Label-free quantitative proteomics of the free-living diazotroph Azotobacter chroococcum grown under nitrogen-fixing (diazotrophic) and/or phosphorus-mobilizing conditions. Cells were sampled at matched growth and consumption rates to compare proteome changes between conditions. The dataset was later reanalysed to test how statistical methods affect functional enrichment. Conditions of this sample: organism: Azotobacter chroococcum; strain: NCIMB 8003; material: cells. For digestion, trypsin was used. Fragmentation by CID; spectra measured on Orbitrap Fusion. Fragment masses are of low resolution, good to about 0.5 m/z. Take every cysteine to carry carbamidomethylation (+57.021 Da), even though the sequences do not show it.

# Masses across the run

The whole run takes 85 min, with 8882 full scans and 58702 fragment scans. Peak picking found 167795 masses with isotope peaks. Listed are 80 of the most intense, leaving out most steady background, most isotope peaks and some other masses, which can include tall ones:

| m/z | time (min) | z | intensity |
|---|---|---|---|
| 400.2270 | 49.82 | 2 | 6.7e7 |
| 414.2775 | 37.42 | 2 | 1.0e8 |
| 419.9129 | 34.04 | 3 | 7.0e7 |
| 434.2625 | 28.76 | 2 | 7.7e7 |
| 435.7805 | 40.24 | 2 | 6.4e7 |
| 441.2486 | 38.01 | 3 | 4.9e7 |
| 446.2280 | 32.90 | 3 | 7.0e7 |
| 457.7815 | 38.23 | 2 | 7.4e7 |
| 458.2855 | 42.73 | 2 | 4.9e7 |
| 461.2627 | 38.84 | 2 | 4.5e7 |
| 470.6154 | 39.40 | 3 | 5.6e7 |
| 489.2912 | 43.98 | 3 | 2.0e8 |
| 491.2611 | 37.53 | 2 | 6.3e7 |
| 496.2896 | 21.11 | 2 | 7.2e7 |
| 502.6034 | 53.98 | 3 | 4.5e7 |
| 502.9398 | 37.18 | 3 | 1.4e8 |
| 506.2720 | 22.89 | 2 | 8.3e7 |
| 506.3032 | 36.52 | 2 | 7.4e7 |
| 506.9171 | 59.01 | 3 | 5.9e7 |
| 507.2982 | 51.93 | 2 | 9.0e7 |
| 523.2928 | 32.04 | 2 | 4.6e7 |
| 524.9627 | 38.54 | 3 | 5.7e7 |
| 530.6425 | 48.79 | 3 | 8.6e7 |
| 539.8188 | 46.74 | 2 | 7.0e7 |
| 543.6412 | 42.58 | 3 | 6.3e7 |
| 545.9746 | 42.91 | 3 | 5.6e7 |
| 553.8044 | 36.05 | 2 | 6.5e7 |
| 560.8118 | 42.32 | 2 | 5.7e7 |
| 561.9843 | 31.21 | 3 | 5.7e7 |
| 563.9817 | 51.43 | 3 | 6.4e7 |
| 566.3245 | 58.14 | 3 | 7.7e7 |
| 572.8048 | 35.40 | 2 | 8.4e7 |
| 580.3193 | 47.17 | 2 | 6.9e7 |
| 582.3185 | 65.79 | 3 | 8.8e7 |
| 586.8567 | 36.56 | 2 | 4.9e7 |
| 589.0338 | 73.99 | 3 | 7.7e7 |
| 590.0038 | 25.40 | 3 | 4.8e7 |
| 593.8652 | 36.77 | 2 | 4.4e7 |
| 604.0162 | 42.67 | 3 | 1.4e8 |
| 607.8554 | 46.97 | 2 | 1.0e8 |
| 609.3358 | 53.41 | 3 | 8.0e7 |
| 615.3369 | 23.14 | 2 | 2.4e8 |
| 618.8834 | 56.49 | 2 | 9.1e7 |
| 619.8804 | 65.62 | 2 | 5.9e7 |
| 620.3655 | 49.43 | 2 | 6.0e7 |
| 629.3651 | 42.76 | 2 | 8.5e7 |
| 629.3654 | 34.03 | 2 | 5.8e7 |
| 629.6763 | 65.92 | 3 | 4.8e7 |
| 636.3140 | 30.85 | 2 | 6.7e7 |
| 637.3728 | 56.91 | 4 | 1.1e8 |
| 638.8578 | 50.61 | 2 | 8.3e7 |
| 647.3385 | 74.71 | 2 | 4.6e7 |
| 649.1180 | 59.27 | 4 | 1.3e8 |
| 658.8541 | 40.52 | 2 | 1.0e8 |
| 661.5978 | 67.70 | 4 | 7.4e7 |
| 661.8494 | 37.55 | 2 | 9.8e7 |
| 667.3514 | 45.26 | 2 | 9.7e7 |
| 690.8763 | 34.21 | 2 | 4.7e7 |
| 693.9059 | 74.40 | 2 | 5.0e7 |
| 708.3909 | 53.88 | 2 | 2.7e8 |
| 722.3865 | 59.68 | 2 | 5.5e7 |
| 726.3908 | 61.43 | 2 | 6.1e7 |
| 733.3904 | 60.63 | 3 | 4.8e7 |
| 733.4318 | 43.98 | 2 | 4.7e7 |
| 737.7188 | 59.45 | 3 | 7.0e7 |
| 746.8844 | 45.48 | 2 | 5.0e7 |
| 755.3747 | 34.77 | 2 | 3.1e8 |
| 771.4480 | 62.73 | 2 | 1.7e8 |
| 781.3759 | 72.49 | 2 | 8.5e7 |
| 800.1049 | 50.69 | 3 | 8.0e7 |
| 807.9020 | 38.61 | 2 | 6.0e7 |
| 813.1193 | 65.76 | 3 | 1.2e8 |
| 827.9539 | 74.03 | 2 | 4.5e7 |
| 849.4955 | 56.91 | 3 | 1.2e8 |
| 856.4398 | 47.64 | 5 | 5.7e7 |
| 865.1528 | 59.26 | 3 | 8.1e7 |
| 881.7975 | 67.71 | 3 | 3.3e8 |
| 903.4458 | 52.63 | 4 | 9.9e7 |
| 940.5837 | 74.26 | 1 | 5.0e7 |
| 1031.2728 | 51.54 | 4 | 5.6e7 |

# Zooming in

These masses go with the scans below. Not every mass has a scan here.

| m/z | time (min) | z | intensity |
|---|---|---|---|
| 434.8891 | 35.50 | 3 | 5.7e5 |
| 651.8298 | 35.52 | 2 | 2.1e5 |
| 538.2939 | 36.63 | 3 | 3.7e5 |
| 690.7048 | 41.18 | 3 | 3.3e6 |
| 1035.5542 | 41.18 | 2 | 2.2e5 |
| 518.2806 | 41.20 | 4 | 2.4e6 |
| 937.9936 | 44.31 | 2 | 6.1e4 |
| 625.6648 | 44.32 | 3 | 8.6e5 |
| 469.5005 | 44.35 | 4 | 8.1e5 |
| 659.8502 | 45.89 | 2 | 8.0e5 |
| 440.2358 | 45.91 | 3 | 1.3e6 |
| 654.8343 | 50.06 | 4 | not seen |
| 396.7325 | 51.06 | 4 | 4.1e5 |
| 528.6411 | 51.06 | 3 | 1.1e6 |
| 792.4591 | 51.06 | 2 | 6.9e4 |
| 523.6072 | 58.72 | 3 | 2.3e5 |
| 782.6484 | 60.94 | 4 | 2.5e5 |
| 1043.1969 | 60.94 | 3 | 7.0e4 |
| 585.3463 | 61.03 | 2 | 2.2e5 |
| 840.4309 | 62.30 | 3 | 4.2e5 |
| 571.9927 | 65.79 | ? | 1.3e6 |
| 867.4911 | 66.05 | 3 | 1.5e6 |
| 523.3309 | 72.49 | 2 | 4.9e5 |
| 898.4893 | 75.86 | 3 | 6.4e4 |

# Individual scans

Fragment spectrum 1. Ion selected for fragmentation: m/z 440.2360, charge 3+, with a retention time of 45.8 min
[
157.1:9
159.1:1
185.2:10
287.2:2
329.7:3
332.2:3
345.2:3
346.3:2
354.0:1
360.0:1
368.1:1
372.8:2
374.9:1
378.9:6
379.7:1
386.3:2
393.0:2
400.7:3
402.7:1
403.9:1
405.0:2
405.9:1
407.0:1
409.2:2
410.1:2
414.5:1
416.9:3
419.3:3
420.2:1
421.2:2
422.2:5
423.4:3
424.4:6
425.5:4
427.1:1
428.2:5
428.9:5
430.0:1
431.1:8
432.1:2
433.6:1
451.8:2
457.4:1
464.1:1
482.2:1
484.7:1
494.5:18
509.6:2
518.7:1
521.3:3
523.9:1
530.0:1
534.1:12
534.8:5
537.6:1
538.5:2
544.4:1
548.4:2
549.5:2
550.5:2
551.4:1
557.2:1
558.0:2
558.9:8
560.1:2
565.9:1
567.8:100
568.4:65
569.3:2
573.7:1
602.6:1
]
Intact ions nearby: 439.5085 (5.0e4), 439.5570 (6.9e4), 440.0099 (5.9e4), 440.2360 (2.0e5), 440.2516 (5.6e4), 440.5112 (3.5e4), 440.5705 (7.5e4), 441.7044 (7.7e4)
Identified fragments: 157.1 = a2 or y1-H2O, 185.2 = b2, 332.2 = b3, 494.5 = y9++, 567.8 = y10++
Leading candidate: ALFDTLSTHASR
Probability: 80%
Also possible: anything else, probability 20%

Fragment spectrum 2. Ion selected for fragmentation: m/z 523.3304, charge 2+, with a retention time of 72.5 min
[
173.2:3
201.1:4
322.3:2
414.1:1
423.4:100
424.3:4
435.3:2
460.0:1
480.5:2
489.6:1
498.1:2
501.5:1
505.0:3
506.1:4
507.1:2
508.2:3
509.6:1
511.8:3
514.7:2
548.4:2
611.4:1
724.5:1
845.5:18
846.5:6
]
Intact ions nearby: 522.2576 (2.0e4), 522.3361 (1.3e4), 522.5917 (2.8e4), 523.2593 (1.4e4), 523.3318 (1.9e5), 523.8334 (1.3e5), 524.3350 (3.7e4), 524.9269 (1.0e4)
Identified fragments: 173.2 = a2, 201.1 = b2, 322.3 = y2, 423.4 = y7++, 435.3 = y3, 548.4 = y4, 611.4 = b6, 724.5 = b7, 845.5 = y7, 846.5 = y7 isotope
Leading candidate: SIPSLILFR
Probability: 99%

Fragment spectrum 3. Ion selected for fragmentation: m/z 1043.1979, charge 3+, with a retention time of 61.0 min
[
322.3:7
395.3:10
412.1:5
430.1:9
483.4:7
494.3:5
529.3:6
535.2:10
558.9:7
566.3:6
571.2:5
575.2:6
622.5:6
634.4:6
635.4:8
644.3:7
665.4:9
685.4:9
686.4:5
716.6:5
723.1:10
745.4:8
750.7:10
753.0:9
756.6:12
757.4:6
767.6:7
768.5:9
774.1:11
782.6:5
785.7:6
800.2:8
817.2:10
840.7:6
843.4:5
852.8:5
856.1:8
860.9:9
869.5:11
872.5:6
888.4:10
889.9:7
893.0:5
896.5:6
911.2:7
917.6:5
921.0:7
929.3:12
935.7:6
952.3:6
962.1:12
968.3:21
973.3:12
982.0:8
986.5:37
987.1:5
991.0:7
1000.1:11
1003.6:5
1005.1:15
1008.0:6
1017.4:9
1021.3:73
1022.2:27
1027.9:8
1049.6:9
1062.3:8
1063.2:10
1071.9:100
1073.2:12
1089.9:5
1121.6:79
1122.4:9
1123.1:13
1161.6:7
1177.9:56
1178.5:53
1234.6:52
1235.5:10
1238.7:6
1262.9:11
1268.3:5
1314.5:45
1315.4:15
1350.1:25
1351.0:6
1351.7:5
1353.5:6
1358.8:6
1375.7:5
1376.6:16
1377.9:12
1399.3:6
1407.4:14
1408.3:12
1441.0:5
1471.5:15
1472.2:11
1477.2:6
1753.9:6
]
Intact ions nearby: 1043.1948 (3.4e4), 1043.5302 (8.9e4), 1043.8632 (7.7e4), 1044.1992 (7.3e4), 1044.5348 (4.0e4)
Identified fragments: 322.3 = y2, 412.1 = b5-H2O, 430.1 = b5, 665.4 = b13-H2O++, 869.5 = b9-H2O, 986.5 = b10, 1021.3 = y16++, 1049.6 = y8, 1071.9 = y17++, 1177.9 = y19++, 1234.6 = y20++, 1314.5 = y21++, 1350.1 = y22++, 1375.7 = y11, 1407.4 = y23++, 1471.5 = y25++, 1477.2 = b26++
Leading candidate: SVGADACLLVTPYYNKPTQEGLYQHFR
Probability: 99%

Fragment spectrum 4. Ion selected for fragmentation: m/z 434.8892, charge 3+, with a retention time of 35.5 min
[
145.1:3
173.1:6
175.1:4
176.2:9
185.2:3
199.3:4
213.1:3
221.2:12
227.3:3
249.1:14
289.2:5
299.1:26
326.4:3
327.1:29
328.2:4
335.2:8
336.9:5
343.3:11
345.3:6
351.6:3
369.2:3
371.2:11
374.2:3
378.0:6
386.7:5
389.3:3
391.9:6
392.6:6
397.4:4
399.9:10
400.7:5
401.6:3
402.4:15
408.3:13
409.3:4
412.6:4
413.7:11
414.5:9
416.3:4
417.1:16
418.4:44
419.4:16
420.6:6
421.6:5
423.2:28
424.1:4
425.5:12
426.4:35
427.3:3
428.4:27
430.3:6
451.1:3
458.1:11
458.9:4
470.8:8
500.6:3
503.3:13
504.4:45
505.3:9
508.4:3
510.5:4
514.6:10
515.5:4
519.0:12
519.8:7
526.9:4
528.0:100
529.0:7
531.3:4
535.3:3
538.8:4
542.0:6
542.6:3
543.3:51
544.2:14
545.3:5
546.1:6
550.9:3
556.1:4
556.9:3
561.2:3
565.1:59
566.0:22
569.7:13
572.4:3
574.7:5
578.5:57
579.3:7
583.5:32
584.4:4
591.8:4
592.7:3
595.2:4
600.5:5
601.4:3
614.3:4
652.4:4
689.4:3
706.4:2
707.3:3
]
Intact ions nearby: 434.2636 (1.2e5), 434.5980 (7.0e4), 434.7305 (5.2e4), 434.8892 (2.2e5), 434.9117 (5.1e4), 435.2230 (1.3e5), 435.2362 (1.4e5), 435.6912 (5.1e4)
Identified fragments: 175.1 = y1, 221.2 = a2, 249.1 = b2, 289.2 = y2, 402.4 = y3, 413.7 = y6++, 503.3 = y4, 528.0 = y8++, 565.1 = b9++, 578.5 = y9++, 614.3 = b5, 689.4 = y5
Leading candidate: FTNNHWTLNR
Probability: 98%

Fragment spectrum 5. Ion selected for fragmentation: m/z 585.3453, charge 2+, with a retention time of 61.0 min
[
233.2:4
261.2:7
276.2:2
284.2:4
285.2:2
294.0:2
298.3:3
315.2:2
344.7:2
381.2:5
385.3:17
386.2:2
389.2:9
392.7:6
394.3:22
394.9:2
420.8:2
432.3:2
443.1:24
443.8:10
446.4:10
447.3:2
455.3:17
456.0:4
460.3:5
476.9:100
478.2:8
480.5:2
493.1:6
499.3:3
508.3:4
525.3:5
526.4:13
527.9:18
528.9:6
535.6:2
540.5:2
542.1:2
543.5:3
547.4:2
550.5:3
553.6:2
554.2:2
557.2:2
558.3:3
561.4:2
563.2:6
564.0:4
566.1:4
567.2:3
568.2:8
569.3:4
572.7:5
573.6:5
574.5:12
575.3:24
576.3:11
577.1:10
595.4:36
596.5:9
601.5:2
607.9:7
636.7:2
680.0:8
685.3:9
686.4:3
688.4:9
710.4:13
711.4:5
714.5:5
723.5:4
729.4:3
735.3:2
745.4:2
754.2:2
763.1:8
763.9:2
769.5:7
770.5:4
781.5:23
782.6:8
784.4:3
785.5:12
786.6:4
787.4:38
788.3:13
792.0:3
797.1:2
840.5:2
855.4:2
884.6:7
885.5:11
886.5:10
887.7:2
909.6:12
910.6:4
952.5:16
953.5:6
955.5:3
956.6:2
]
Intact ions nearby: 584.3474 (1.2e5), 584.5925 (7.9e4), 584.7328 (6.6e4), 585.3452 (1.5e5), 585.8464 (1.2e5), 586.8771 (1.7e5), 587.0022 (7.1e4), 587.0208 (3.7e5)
Identified fragments: 233.2 = a2, 261.2 = b2, 385.3 = y3, 386.2 = y3 isotope, 389.2 = b3, 432.3 = a4, 446.4 = y8-H2O++, 455.3 = y8++, 460.3 = b4, 558.3 = b5-NH3, 575.3 = b5, 595.4 = y5, 596.5 = y5 isotope, 710.4 = y6, 711.4 = y6 isotope, 781.5 = y7, 782.6 = y7 isotope, 785.5 = b7, 786.6 = b7 isotope, 909.6 = y8, 910.6 = y8 isotope
Leading candidate: LFQADPLPLR
Probability: 99%

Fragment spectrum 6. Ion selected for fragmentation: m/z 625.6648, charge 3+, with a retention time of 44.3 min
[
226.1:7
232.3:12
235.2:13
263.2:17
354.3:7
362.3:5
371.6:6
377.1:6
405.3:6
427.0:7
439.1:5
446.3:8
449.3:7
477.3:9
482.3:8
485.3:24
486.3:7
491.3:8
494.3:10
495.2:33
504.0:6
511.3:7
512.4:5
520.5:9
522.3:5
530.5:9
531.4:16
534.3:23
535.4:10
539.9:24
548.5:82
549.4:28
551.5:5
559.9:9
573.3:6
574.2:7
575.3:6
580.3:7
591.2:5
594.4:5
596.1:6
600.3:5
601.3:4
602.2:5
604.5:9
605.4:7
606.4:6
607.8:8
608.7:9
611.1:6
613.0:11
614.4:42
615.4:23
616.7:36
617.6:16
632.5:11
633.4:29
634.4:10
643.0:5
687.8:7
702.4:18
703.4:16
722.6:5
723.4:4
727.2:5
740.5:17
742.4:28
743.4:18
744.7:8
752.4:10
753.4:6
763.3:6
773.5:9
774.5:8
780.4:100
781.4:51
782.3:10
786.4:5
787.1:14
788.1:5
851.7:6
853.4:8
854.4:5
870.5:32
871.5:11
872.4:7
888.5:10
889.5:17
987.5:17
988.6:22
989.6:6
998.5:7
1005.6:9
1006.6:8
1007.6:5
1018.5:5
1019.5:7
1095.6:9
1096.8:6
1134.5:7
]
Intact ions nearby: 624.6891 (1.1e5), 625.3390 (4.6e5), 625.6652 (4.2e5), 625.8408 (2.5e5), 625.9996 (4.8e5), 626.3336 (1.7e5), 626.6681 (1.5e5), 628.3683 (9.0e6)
Identified fragments: 405.3 = b3, 485.3 = y3, 486.3 = y3 isotope, 494.3 = b8-H2O++, 534.3 = b4, 535.4 = b4 isotope, 548.5 = y8++, 613.0 = y9-H2O++, 614.4 = y4, 633.4 = b5, 634.4 = b5 isotope, 742.4 = y5, 752.4 = a6, 780.4 = b6, 781.4 = b6 isotope, 853.4 = y6-NH3, 854.4 = y6-NH3 isotope, 870.5 = y6, 871.5 = y6 isotope, 987.5 = b8-H2O, 998.5 = y7, 1005.6 = b8, 1095.6 = y8, 1096.8 = y8 isotope
Leading candidate: FRTEVFPQQKEFYR
Probability: 99%

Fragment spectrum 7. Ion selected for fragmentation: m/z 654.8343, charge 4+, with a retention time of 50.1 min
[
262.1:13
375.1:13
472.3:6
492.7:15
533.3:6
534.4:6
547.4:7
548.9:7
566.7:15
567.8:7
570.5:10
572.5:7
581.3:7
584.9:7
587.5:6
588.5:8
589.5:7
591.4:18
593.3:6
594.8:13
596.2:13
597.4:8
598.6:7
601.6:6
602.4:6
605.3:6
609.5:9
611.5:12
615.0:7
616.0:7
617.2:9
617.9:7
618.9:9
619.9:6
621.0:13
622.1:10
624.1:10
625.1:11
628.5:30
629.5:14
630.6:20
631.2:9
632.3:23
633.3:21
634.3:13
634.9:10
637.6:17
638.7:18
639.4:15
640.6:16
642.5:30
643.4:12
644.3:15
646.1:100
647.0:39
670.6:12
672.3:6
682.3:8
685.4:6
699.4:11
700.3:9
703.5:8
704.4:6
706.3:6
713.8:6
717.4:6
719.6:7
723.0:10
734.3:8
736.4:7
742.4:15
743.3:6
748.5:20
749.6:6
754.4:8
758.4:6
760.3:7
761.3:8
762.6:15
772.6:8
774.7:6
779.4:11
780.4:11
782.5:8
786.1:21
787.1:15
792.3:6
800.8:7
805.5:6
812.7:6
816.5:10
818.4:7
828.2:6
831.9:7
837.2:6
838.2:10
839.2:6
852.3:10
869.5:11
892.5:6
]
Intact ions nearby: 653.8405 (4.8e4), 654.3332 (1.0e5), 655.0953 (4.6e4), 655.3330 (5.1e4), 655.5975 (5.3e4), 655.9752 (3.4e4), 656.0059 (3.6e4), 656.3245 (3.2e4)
Identified fragments: none
Leading candidate: no confident match

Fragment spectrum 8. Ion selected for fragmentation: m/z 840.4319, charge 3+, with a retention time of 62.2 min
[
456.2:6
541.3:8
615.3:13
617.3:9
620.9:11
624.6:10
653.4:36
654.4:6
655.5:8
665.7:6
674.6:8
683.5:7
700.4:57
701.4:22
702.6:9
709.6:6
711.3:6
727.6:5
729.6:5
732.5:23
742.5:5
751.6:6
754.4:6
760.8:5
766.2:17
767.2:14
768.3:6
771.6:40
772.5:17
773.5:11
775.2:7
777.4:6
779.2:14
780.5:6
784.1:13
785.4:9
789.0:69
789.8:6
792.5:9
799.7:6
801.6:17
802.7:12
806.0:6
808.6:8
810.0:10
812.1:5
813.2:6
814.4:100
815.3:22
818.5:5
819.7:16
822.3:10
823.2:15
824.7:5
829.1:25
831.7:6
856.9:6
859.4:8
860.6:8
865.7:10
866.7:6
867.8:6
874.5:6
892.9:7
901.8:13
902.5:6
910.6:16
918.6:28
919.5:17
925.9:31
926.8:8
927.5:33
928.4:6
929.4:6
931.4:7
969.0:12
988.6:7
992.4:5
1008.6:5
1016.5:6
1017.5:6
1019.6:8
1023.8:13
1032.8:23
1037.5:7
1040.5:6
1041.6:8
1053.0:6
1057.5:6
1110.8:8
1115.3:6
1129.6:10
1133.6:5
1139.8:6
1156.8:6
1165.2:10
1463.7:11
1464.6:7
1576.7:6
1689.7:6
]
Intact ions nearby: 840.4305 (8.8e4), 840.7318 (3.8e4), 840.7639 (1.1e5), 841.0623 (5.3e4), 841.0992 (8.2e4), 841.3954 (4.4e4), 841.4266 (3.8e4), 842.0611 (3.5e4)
Identified fragments: 655.5 = a7, 700.4 = y6, 701.4 = y6 isotope, 771.6 = y7, 772.5 = y7 isotope, 784.1 = y21+++, 792.5 = b15-H2O++, 801.6 = b15++, 810.0 = y14-H2O++, 918.6 = y8, 919.5 = y8 isotope, 969.0 = y17++, 1019.6 = y9, 1023.8 = b19++ or y18-H2O++, 1032.8 = y18++, 1110.8 = y20++, 1133.6 = y10
Leading candidate: VAEGVQVTVEKDMNTFAPEEVAR
Probability: 99%

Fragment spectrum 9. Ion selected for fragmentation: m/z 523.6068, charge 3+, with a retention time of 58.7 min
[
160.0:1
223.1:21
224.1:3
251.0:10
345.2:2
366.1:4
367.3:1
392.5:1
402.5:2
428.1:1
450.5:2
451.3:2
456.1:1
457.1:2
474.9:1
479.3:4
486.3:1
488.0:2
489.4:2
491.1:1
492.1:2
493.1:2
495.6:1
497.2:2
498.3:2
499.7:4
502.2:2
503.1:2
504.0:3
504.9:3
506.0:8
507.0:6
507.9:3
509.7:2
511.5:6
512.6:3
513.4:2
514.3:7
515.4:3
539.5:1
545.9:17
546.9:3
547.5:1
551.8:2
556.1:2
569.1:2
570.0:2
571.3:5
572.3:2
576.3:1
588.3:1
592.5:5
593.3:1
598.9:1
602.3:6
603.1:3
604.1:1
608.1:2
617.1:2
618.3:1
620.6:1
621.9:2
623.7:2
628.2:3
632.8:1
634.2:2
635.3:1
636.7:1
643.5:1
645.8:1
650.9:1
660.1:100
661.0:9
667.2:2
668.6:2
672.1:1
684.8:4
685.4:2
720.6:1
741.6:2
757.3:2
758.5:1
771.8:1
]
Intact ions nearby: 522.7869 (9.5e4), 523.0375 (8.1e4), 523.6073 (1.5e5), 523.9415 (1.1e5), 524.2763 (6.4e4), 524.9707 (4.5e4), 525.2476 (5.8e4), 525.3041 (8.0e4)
Identified fragments: 223.1 = a2, 251.0 = b2, 345.2 = y3, 366.1 = b3, 367.3 = b3 isotope, 479.3 = b4, 497.2 = y8++, 499.7 = b8++, 545.9 = y9++, 571.3 = y5, 572.3 = y5 isotope, 602.3 = y10++, 660.1 = y11++
Leading candidate: SYDIPHVWPEAVR
Probability: 99%

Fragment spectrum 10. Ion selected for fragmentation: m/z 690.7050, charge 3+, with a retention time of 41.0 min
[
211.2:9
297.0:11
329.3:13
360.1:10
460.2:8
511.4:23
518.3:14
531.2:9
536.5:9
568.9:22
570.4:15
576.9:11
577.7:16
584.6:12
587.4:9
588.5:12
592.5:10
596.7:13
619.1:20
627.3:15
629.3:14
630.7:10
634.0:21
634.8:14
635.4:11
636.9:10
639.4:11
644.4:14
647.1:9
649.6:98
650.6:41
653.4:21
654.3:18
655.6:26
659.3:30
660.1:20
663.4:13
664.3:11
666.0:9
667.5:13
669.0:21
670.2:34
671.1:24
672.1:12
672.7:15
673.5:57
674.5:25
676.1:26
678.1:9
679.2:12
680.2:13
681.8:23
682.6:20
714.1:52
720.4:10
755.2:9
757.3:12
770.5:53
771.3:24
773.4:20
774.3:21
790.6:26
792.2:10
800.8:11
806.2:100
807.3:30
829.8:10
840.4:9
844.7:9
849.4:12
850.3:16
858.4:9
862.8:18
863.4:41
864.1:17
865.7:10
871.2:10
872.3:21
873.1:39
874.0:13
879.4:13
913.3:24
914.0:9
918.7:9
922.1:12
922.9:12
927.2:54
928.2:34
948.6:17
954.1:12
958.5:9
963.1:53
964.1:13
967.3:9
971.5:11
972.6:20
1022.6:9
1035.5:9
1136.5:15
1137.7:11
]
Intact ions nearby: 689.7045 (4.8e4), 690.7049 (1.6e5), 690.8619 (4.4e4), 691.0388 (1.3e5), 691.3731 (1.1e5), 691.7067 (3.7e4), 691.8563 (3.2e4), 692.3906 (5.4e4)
Identified fragments: 460.2 = y4, 518.3 = y9++ or b10++, 531.2 = y5, 596.7 = y10++, 635.4 = b7-H2O, 644.4 = y6, 649.6 = b12++, 653.4 = b7, 714.1 = b13++, 770.5 = b14++, 773.4 = y7, 806.2 = b15++, 863.4 = b16++, 879.4 = b9, 922.1 = y17++, 927.2 = b17++, 1035.5 = y9 or b10
Leading candidate: ARVPGATPERFDEIANQAK
Probability: 99%

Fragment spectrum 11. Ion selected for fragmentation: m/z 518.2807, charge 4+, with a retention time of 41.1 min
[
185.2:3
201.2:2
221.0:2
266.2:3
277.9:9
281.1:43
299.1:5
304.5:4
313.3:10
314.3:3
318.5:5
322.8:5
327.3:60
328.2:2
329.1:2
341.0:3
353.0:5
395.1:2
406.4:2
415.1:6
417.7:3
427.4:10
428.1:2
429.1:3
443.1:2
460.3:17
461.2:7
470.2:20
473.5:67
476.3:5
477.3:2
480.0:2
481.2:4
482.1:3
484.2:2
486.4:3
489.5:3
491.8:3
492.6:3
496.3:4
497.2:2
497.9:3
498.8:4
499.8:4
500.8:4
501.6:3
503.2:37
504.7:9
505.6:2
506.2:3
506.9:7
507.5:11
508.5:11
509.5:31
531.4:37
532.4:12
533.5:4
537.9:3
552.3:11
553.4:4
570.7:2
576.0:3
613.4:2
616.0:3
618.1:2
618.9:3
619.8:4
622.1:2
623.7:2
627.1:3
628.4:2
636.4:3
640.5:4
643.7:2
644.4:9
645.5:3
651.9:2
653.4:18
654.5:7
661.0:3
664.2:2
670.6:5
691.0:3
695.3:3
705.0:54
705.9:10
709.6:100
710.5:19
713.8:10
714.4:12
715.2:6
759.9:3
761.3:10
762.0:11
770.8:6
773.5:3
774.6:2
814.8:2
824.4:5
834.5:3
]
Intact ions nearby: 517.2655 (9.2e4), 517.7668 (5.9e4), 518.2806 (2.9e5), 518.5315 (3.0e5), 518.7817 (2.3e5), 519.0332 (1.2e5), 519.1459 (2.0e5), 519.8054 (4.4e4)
Same neutral mass as scan 10, at another charge and at about the same time. Recurring here: that scan's b7, b13++, y4, y5, y6 and y7.
Identified fragments: 327.3 = b3 or b7++, 460.3 = y4, 461.2 = y4 isotope, 473.5 = y12+++, 481.2 = b5, 509.5 = b10-H2O++ or y9-H2O++, 531.4 = y5, 532.4 = y5 isotope, 552.3 = b6, 553.4 = b6 isotope, 644.4 = y6, 645.5 = y6 isotope, 653.4 = b7, 654.5 = b7 isotope, 705.0 = b13-H2O++, 709.6 = y12++, 713.8 = b13++, 761.3 = b14-H2O++, 773.5 = y7, 774.6 = y7 isotope
Leading candidate: ARVPGATPERFDEIANQAK
Probability: 99%

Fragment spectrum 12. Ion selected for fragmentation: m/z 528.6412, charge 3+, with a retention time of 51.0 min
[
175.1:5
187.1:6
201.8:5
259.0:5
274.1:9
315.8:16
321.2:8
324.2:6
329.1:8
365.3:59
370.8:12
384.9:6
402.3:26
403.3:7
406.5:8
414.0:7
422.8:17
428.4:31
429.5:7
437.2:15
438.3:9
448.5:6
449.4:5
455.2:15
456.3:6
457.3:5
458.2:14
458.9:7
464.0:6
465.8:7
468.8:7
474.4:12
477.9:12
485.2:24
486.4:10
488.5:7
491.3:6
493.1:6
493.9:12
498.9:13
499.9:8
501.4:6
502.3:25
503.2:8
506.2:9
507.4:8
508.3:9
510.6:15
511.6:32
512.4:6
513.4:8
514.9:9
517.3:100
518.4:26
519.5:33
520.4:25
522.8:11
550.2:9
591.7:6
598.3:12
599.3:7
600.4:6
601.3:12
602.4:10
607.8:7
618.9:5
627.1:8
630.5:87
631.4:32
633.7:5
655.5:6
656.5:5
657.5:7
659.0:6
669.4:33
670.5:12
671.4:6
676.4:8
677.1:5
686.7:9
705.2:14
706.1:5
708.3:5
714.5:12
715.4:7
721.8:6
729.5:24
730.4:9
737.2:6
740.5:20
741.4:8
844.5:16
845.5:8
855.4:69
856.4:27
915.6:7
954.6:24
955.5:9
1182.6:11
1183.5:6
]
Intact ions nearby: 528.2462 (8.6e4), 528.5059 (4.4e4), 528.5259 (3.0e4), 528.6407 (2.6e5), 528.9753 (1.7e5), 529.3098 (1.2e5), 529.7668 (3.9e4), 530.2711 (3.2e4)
Identified fragments: 175.1 = y1, 274.1 = y2, 315.8 = y5++, 365.3 = y6++, 370.8 = b8++, 402.3 = y3, 403.3 = y3 isotope, 422.8 = y7++, 428.4 = b9++, 458.2 = y8++, 477.9 = b10++, 485.2 = b5, 486.4 = b5 isotope, 493.9 = y9++, 517.3 = y4, 518.4 = y4 isotope, 522.8 = precursor-H2O+++, 598.3 = b6, 607.8 = y11++, 630.5 = y5, 631.4 = y5 isotope, 657.5 = y12++, 669.4 = b7, 670.5 = b7 isotope, 729.5 = y6, 730.4 = y6 isotope, 740.5 = b8, 741.4 = b8 isotope, 844.5 = y7, 845.5 = y7 isotope, 855.4 = b9, 856.4 = b9 isotope, 915.6 = y8, 954.6 = b10, 955.5 = b10 isotope, 1182.6 = b12, 1183.5 = b12 isotope
Leading candidate: GGRVDLAADVLDKVR
Probability: 99%

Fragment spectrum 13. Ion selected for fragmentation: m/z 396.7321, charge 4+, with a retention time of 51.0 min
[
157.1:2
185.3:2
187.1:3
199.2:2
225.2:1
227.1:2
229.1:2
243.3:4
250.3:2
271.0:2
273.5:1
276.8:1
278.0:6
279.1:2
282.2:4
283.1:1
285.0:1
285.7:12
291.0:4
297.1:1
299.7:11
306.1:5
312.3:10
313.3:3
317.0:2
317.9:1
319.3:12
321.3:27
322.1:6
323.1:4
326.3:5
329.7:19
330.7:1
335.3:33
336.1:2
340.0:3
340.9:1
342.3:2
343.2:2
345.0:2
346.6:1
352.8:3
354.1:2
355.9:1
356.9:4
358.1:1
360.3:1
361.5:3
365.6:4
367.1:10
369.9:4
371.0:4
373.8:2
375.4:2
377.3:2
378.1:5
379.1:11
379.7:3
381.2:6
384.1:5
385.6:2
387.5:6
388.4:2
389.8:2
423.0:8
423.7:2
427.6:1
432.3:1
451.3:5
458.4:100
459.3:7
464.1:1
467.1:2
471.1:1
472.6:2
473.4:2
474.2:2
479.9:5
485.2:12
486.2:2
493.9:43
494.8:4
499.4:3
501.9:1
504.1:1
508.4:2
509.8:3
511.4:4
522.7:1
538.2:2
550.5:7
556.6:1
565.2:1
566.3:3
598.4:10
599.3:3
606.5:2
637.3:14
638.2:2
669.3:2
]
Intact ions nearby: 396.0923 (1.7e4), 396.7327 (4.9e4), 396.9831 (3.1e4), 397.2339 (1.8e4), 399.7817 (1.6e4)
The same neutral mass as scan 12, in a different charge state and at about the same time. Shared peaks include scan 12's b5, b6, y7++, y8++ and y9++.
Identified fragments: 299.7 = b6++, 329.7 = y9+++, 335.3 = b7++, 423.0 = y7++, 458.4 = y8++, 485.2 = b5, 486.2 = b5 isotope, 493.9 = y9++, 598.4 = b6, 599.3 = b6 isotope
Leading candidate: GGRVDLAADVLDKVR
Probability: 98%

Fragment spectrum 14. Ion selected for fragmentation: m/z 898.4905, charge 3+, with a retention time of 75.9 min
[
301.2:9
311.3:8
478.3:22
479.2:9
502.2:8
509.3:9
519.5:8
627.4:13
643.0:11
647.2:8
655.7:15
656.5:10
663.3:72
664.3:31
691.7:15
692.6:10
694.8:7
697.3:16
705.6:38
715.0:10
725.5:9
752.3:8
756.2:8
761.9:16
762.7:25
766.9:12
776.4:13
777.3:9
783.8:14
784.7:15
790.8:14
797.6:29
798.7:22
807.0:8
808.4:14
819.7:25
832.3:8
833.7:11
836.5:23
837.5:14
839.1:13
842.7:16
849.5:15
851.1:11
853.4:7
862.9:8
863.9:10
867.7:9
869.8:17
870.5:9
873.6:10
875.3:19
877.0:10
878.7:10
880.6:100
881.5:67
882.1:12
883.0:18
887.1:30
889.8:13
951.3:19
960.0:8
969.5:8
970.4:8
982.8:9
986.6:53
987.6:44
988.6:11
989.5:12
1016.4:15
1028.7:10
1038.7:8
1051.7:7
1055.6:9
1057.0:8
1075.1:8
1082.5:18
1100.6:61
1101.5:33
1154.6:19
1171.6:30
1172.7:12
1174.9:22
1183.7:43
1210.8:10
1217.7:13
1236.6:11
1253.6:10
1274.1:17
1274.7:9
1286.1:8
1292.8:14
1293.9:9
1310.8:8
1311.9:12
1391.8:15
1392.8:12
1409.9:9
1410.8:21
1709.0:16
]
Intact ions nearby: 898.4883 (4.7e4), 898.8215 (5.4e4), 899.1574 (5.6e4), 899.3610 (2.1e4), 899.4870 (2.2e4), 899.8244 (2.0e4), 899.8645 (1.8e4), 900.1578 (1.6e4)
Identified fragments: 311.3 = b4-H2O, 478.3 = y4, 479.2 = y4 isotope, 627.4 = b13++, 643.0 = y12++, 663.3 = y6, 664.3 = y6 isotope, 705.6 = b15++, 761.9 = b16++, 776.4 = y7, 986.6 = y9, 1016.4 = b21++, 1055.6 = a11, 1100.6 = y10, 1101.5 = y10 isotope, 1171.6 = y11, 1172.7 = y11 isotope, 1253.6 = b13, 1310.8 = b14, 1311.9 = y26++, 1409.9 = b15, 1709.0 = y17-NH3
Leading candidate: AGTVPAQLVMDVAGVLANPLLGQSDEK
Probability: 99%

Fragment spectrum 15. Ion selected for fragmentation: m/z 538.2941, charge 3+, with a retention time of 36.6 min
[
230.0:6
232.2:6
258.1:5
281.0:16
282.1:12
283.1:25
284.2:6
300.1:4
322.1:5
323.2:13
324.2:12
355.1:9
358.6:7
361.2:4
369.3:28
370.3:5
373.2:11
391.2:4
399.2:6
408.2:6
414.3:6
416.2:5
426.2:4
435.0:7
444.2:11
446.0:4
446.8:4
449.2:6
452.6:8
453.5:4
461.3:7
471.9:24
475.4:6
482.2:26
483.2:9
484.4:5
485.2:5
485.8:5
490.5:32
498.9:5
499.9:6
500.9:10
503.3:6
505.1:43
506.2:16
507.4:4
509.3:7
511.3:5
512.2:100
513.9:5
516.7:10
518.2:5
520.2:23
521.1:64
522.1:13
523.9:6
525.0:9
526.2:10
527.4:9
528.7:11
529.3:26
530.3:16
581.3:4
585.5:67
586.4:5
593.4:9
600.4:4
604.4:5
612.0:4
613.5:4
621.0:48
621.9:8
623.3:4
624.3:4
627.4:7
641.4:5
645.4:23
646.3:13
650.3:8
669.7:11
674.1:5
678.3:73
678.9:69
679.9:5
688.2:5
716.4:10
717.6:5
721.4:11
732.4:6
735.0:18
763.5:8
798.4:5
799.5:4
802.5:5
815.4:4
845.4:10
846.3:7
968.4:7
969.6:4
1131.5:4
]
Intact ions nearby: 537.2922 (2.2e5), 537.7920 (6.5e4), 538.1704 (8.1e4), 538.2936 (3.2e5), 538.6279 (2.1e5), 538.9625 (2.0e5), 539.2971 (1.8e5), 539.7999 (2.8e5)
Identified fragments: 232.2 = y2, 258.1 = b3, 323.2 = y5++, 355.1 = b4-H2O, 369.3 = y3, 370.3 = y3 isotope, 373.2 = b4, 444.2 = b5, 482.2 = y4, 483.2 = y4 isotope, 490.5 = y13+++, 585.5 = y10++, 621.0 = y11++, 645.4 = y5, 646.3 = y5 isotope, 678.3 = y12++, 716.4 = y6, 717.6 = y6 isotope, 735.0 = y13++, 763.5 = y14++, 798.4 = b8, 815.4 = y7, 968.4 = b10, 1131.5 = b11
Leading candidate: SGIDAPEKVAYLHGR
Probability: 99%

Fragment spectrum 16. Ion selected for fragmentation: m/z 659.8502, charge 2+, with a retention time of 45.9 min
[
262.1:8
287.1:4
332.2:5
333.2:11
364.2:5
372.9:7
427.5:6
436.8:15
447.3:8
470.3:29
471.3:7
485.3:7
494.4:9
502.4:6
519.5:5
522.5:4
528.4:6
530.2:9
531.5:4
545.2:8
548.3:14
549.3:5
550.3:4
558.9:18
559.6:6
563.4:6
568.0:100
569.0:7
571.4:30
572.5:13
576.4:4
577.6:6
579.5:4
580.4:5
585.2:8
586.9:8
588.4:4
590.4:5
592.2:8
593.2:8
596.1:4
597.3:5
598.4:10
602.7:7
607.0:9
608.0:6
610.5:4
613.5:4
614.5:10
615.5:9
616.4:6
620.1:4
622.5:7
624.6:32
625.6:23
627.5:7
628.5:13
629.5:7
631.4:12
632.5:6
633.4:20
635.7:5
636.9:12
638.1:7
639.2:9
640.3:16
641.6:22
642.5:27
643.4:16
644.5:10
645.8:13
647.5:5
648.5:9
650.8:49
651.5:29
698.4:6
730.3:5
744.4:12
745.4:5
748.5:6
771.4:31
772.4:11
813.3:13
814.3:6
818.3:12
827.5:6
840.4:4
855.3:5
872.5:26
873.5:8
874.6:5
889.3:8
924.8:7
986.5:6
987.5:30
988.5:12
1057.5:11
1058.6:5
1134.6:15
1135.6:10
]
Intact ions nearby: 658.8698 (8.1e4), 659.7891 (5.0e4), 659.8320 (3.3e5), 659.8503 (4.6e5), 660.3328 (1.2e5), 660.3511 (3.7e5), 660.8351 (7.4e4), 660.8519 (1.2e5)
Identified fragments: 262.1 = y2, 332.2 = b3, 333.2 = y3, 436.8 = y8++, 447.3 = b4, 470.3 = y4, 471.3 = y4 isotope, 494.4 = y9++, 530.2 = b5-H2O, 548.3 = b5, 549.3 = b5 isotope, 568.0 = y10++, 571.4 = y5, 572.5 = y5 isotope, 624.6 = y11++, 640.3 = y6-H2O, 650.8 = precursor-H2O++, 730.3 = b7-H2O, 748.5 = b7, 771.4 = y7, 772.4 = y7 isotope, 872.5 = y8, 873.5 = y8 isotope, 986.5 = b9, 987.5 = y9, 988.5 = y9 isotope, 1057.5 = b10, 1058.6 = b10 isotope, 1134.6 = y10, 1135.6 = y10 isotope
Leading candidate: ALFDTLSTHASR
Probability: 99%

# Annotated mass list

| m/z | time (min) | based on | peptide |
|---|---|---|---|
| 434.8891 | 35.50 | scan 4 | FTNNHWTLNR |
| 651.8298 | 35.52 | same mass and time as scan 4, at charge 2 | FTNNHWTLNR |
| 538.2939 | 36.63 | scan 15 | SGIDAPEKVAYLHGR |
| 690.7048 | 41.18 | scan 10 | ARVPGATPERFDEIANQAK |
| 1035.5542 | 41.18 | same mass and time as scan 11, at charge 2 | ARVPGATPERFDEIANQAK |
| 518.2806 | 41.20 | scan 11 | ARVPGATPERFDEIANQAK |
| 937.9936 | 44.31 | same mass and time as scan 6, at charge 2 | FRTEVFPQQKEFYR |
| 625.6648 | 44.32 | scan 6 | FRTEVFPQQKEFYR |
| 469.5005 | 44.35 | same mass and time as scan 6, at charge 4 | FRTEVFPQQKEFYR |
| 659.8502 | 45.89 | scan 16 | ALFDTLSTHASR |
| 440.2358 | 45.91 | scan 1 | ALFDTLSTHASR (uncertain) |
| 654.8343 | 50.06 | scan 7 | unassigned |
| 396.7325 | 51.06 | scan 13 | GGRVDLAADVLDKVR |
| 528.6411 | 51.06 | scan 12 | GGRVDLAADVLDKVR |
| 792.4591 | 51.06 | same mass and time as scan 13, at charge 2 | GGRVDLAADVLDKVR |
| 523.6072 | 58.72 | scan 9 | SYDIPHVWPEAVR |
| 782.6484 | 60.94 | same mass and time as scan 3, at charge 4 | SVGADACLLVTPYYNKPTQEGLYQHFR |
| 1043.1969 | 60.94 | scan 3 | SVGADACLLVTPYYNKPTQEGLYQHFR |
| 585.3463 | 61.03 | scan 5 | LFQADPLPLR |
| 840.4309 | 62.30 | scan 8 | VAEGVQVTVEKDMNTFAPEEVAR |
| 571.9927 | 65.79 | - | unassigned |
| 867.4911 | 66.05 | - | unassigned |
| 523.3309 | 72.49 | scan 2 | SIPSLILFR |
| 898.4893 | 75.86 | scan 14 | AGTVPAQLVMDVAGVLANPLLGQSDEK |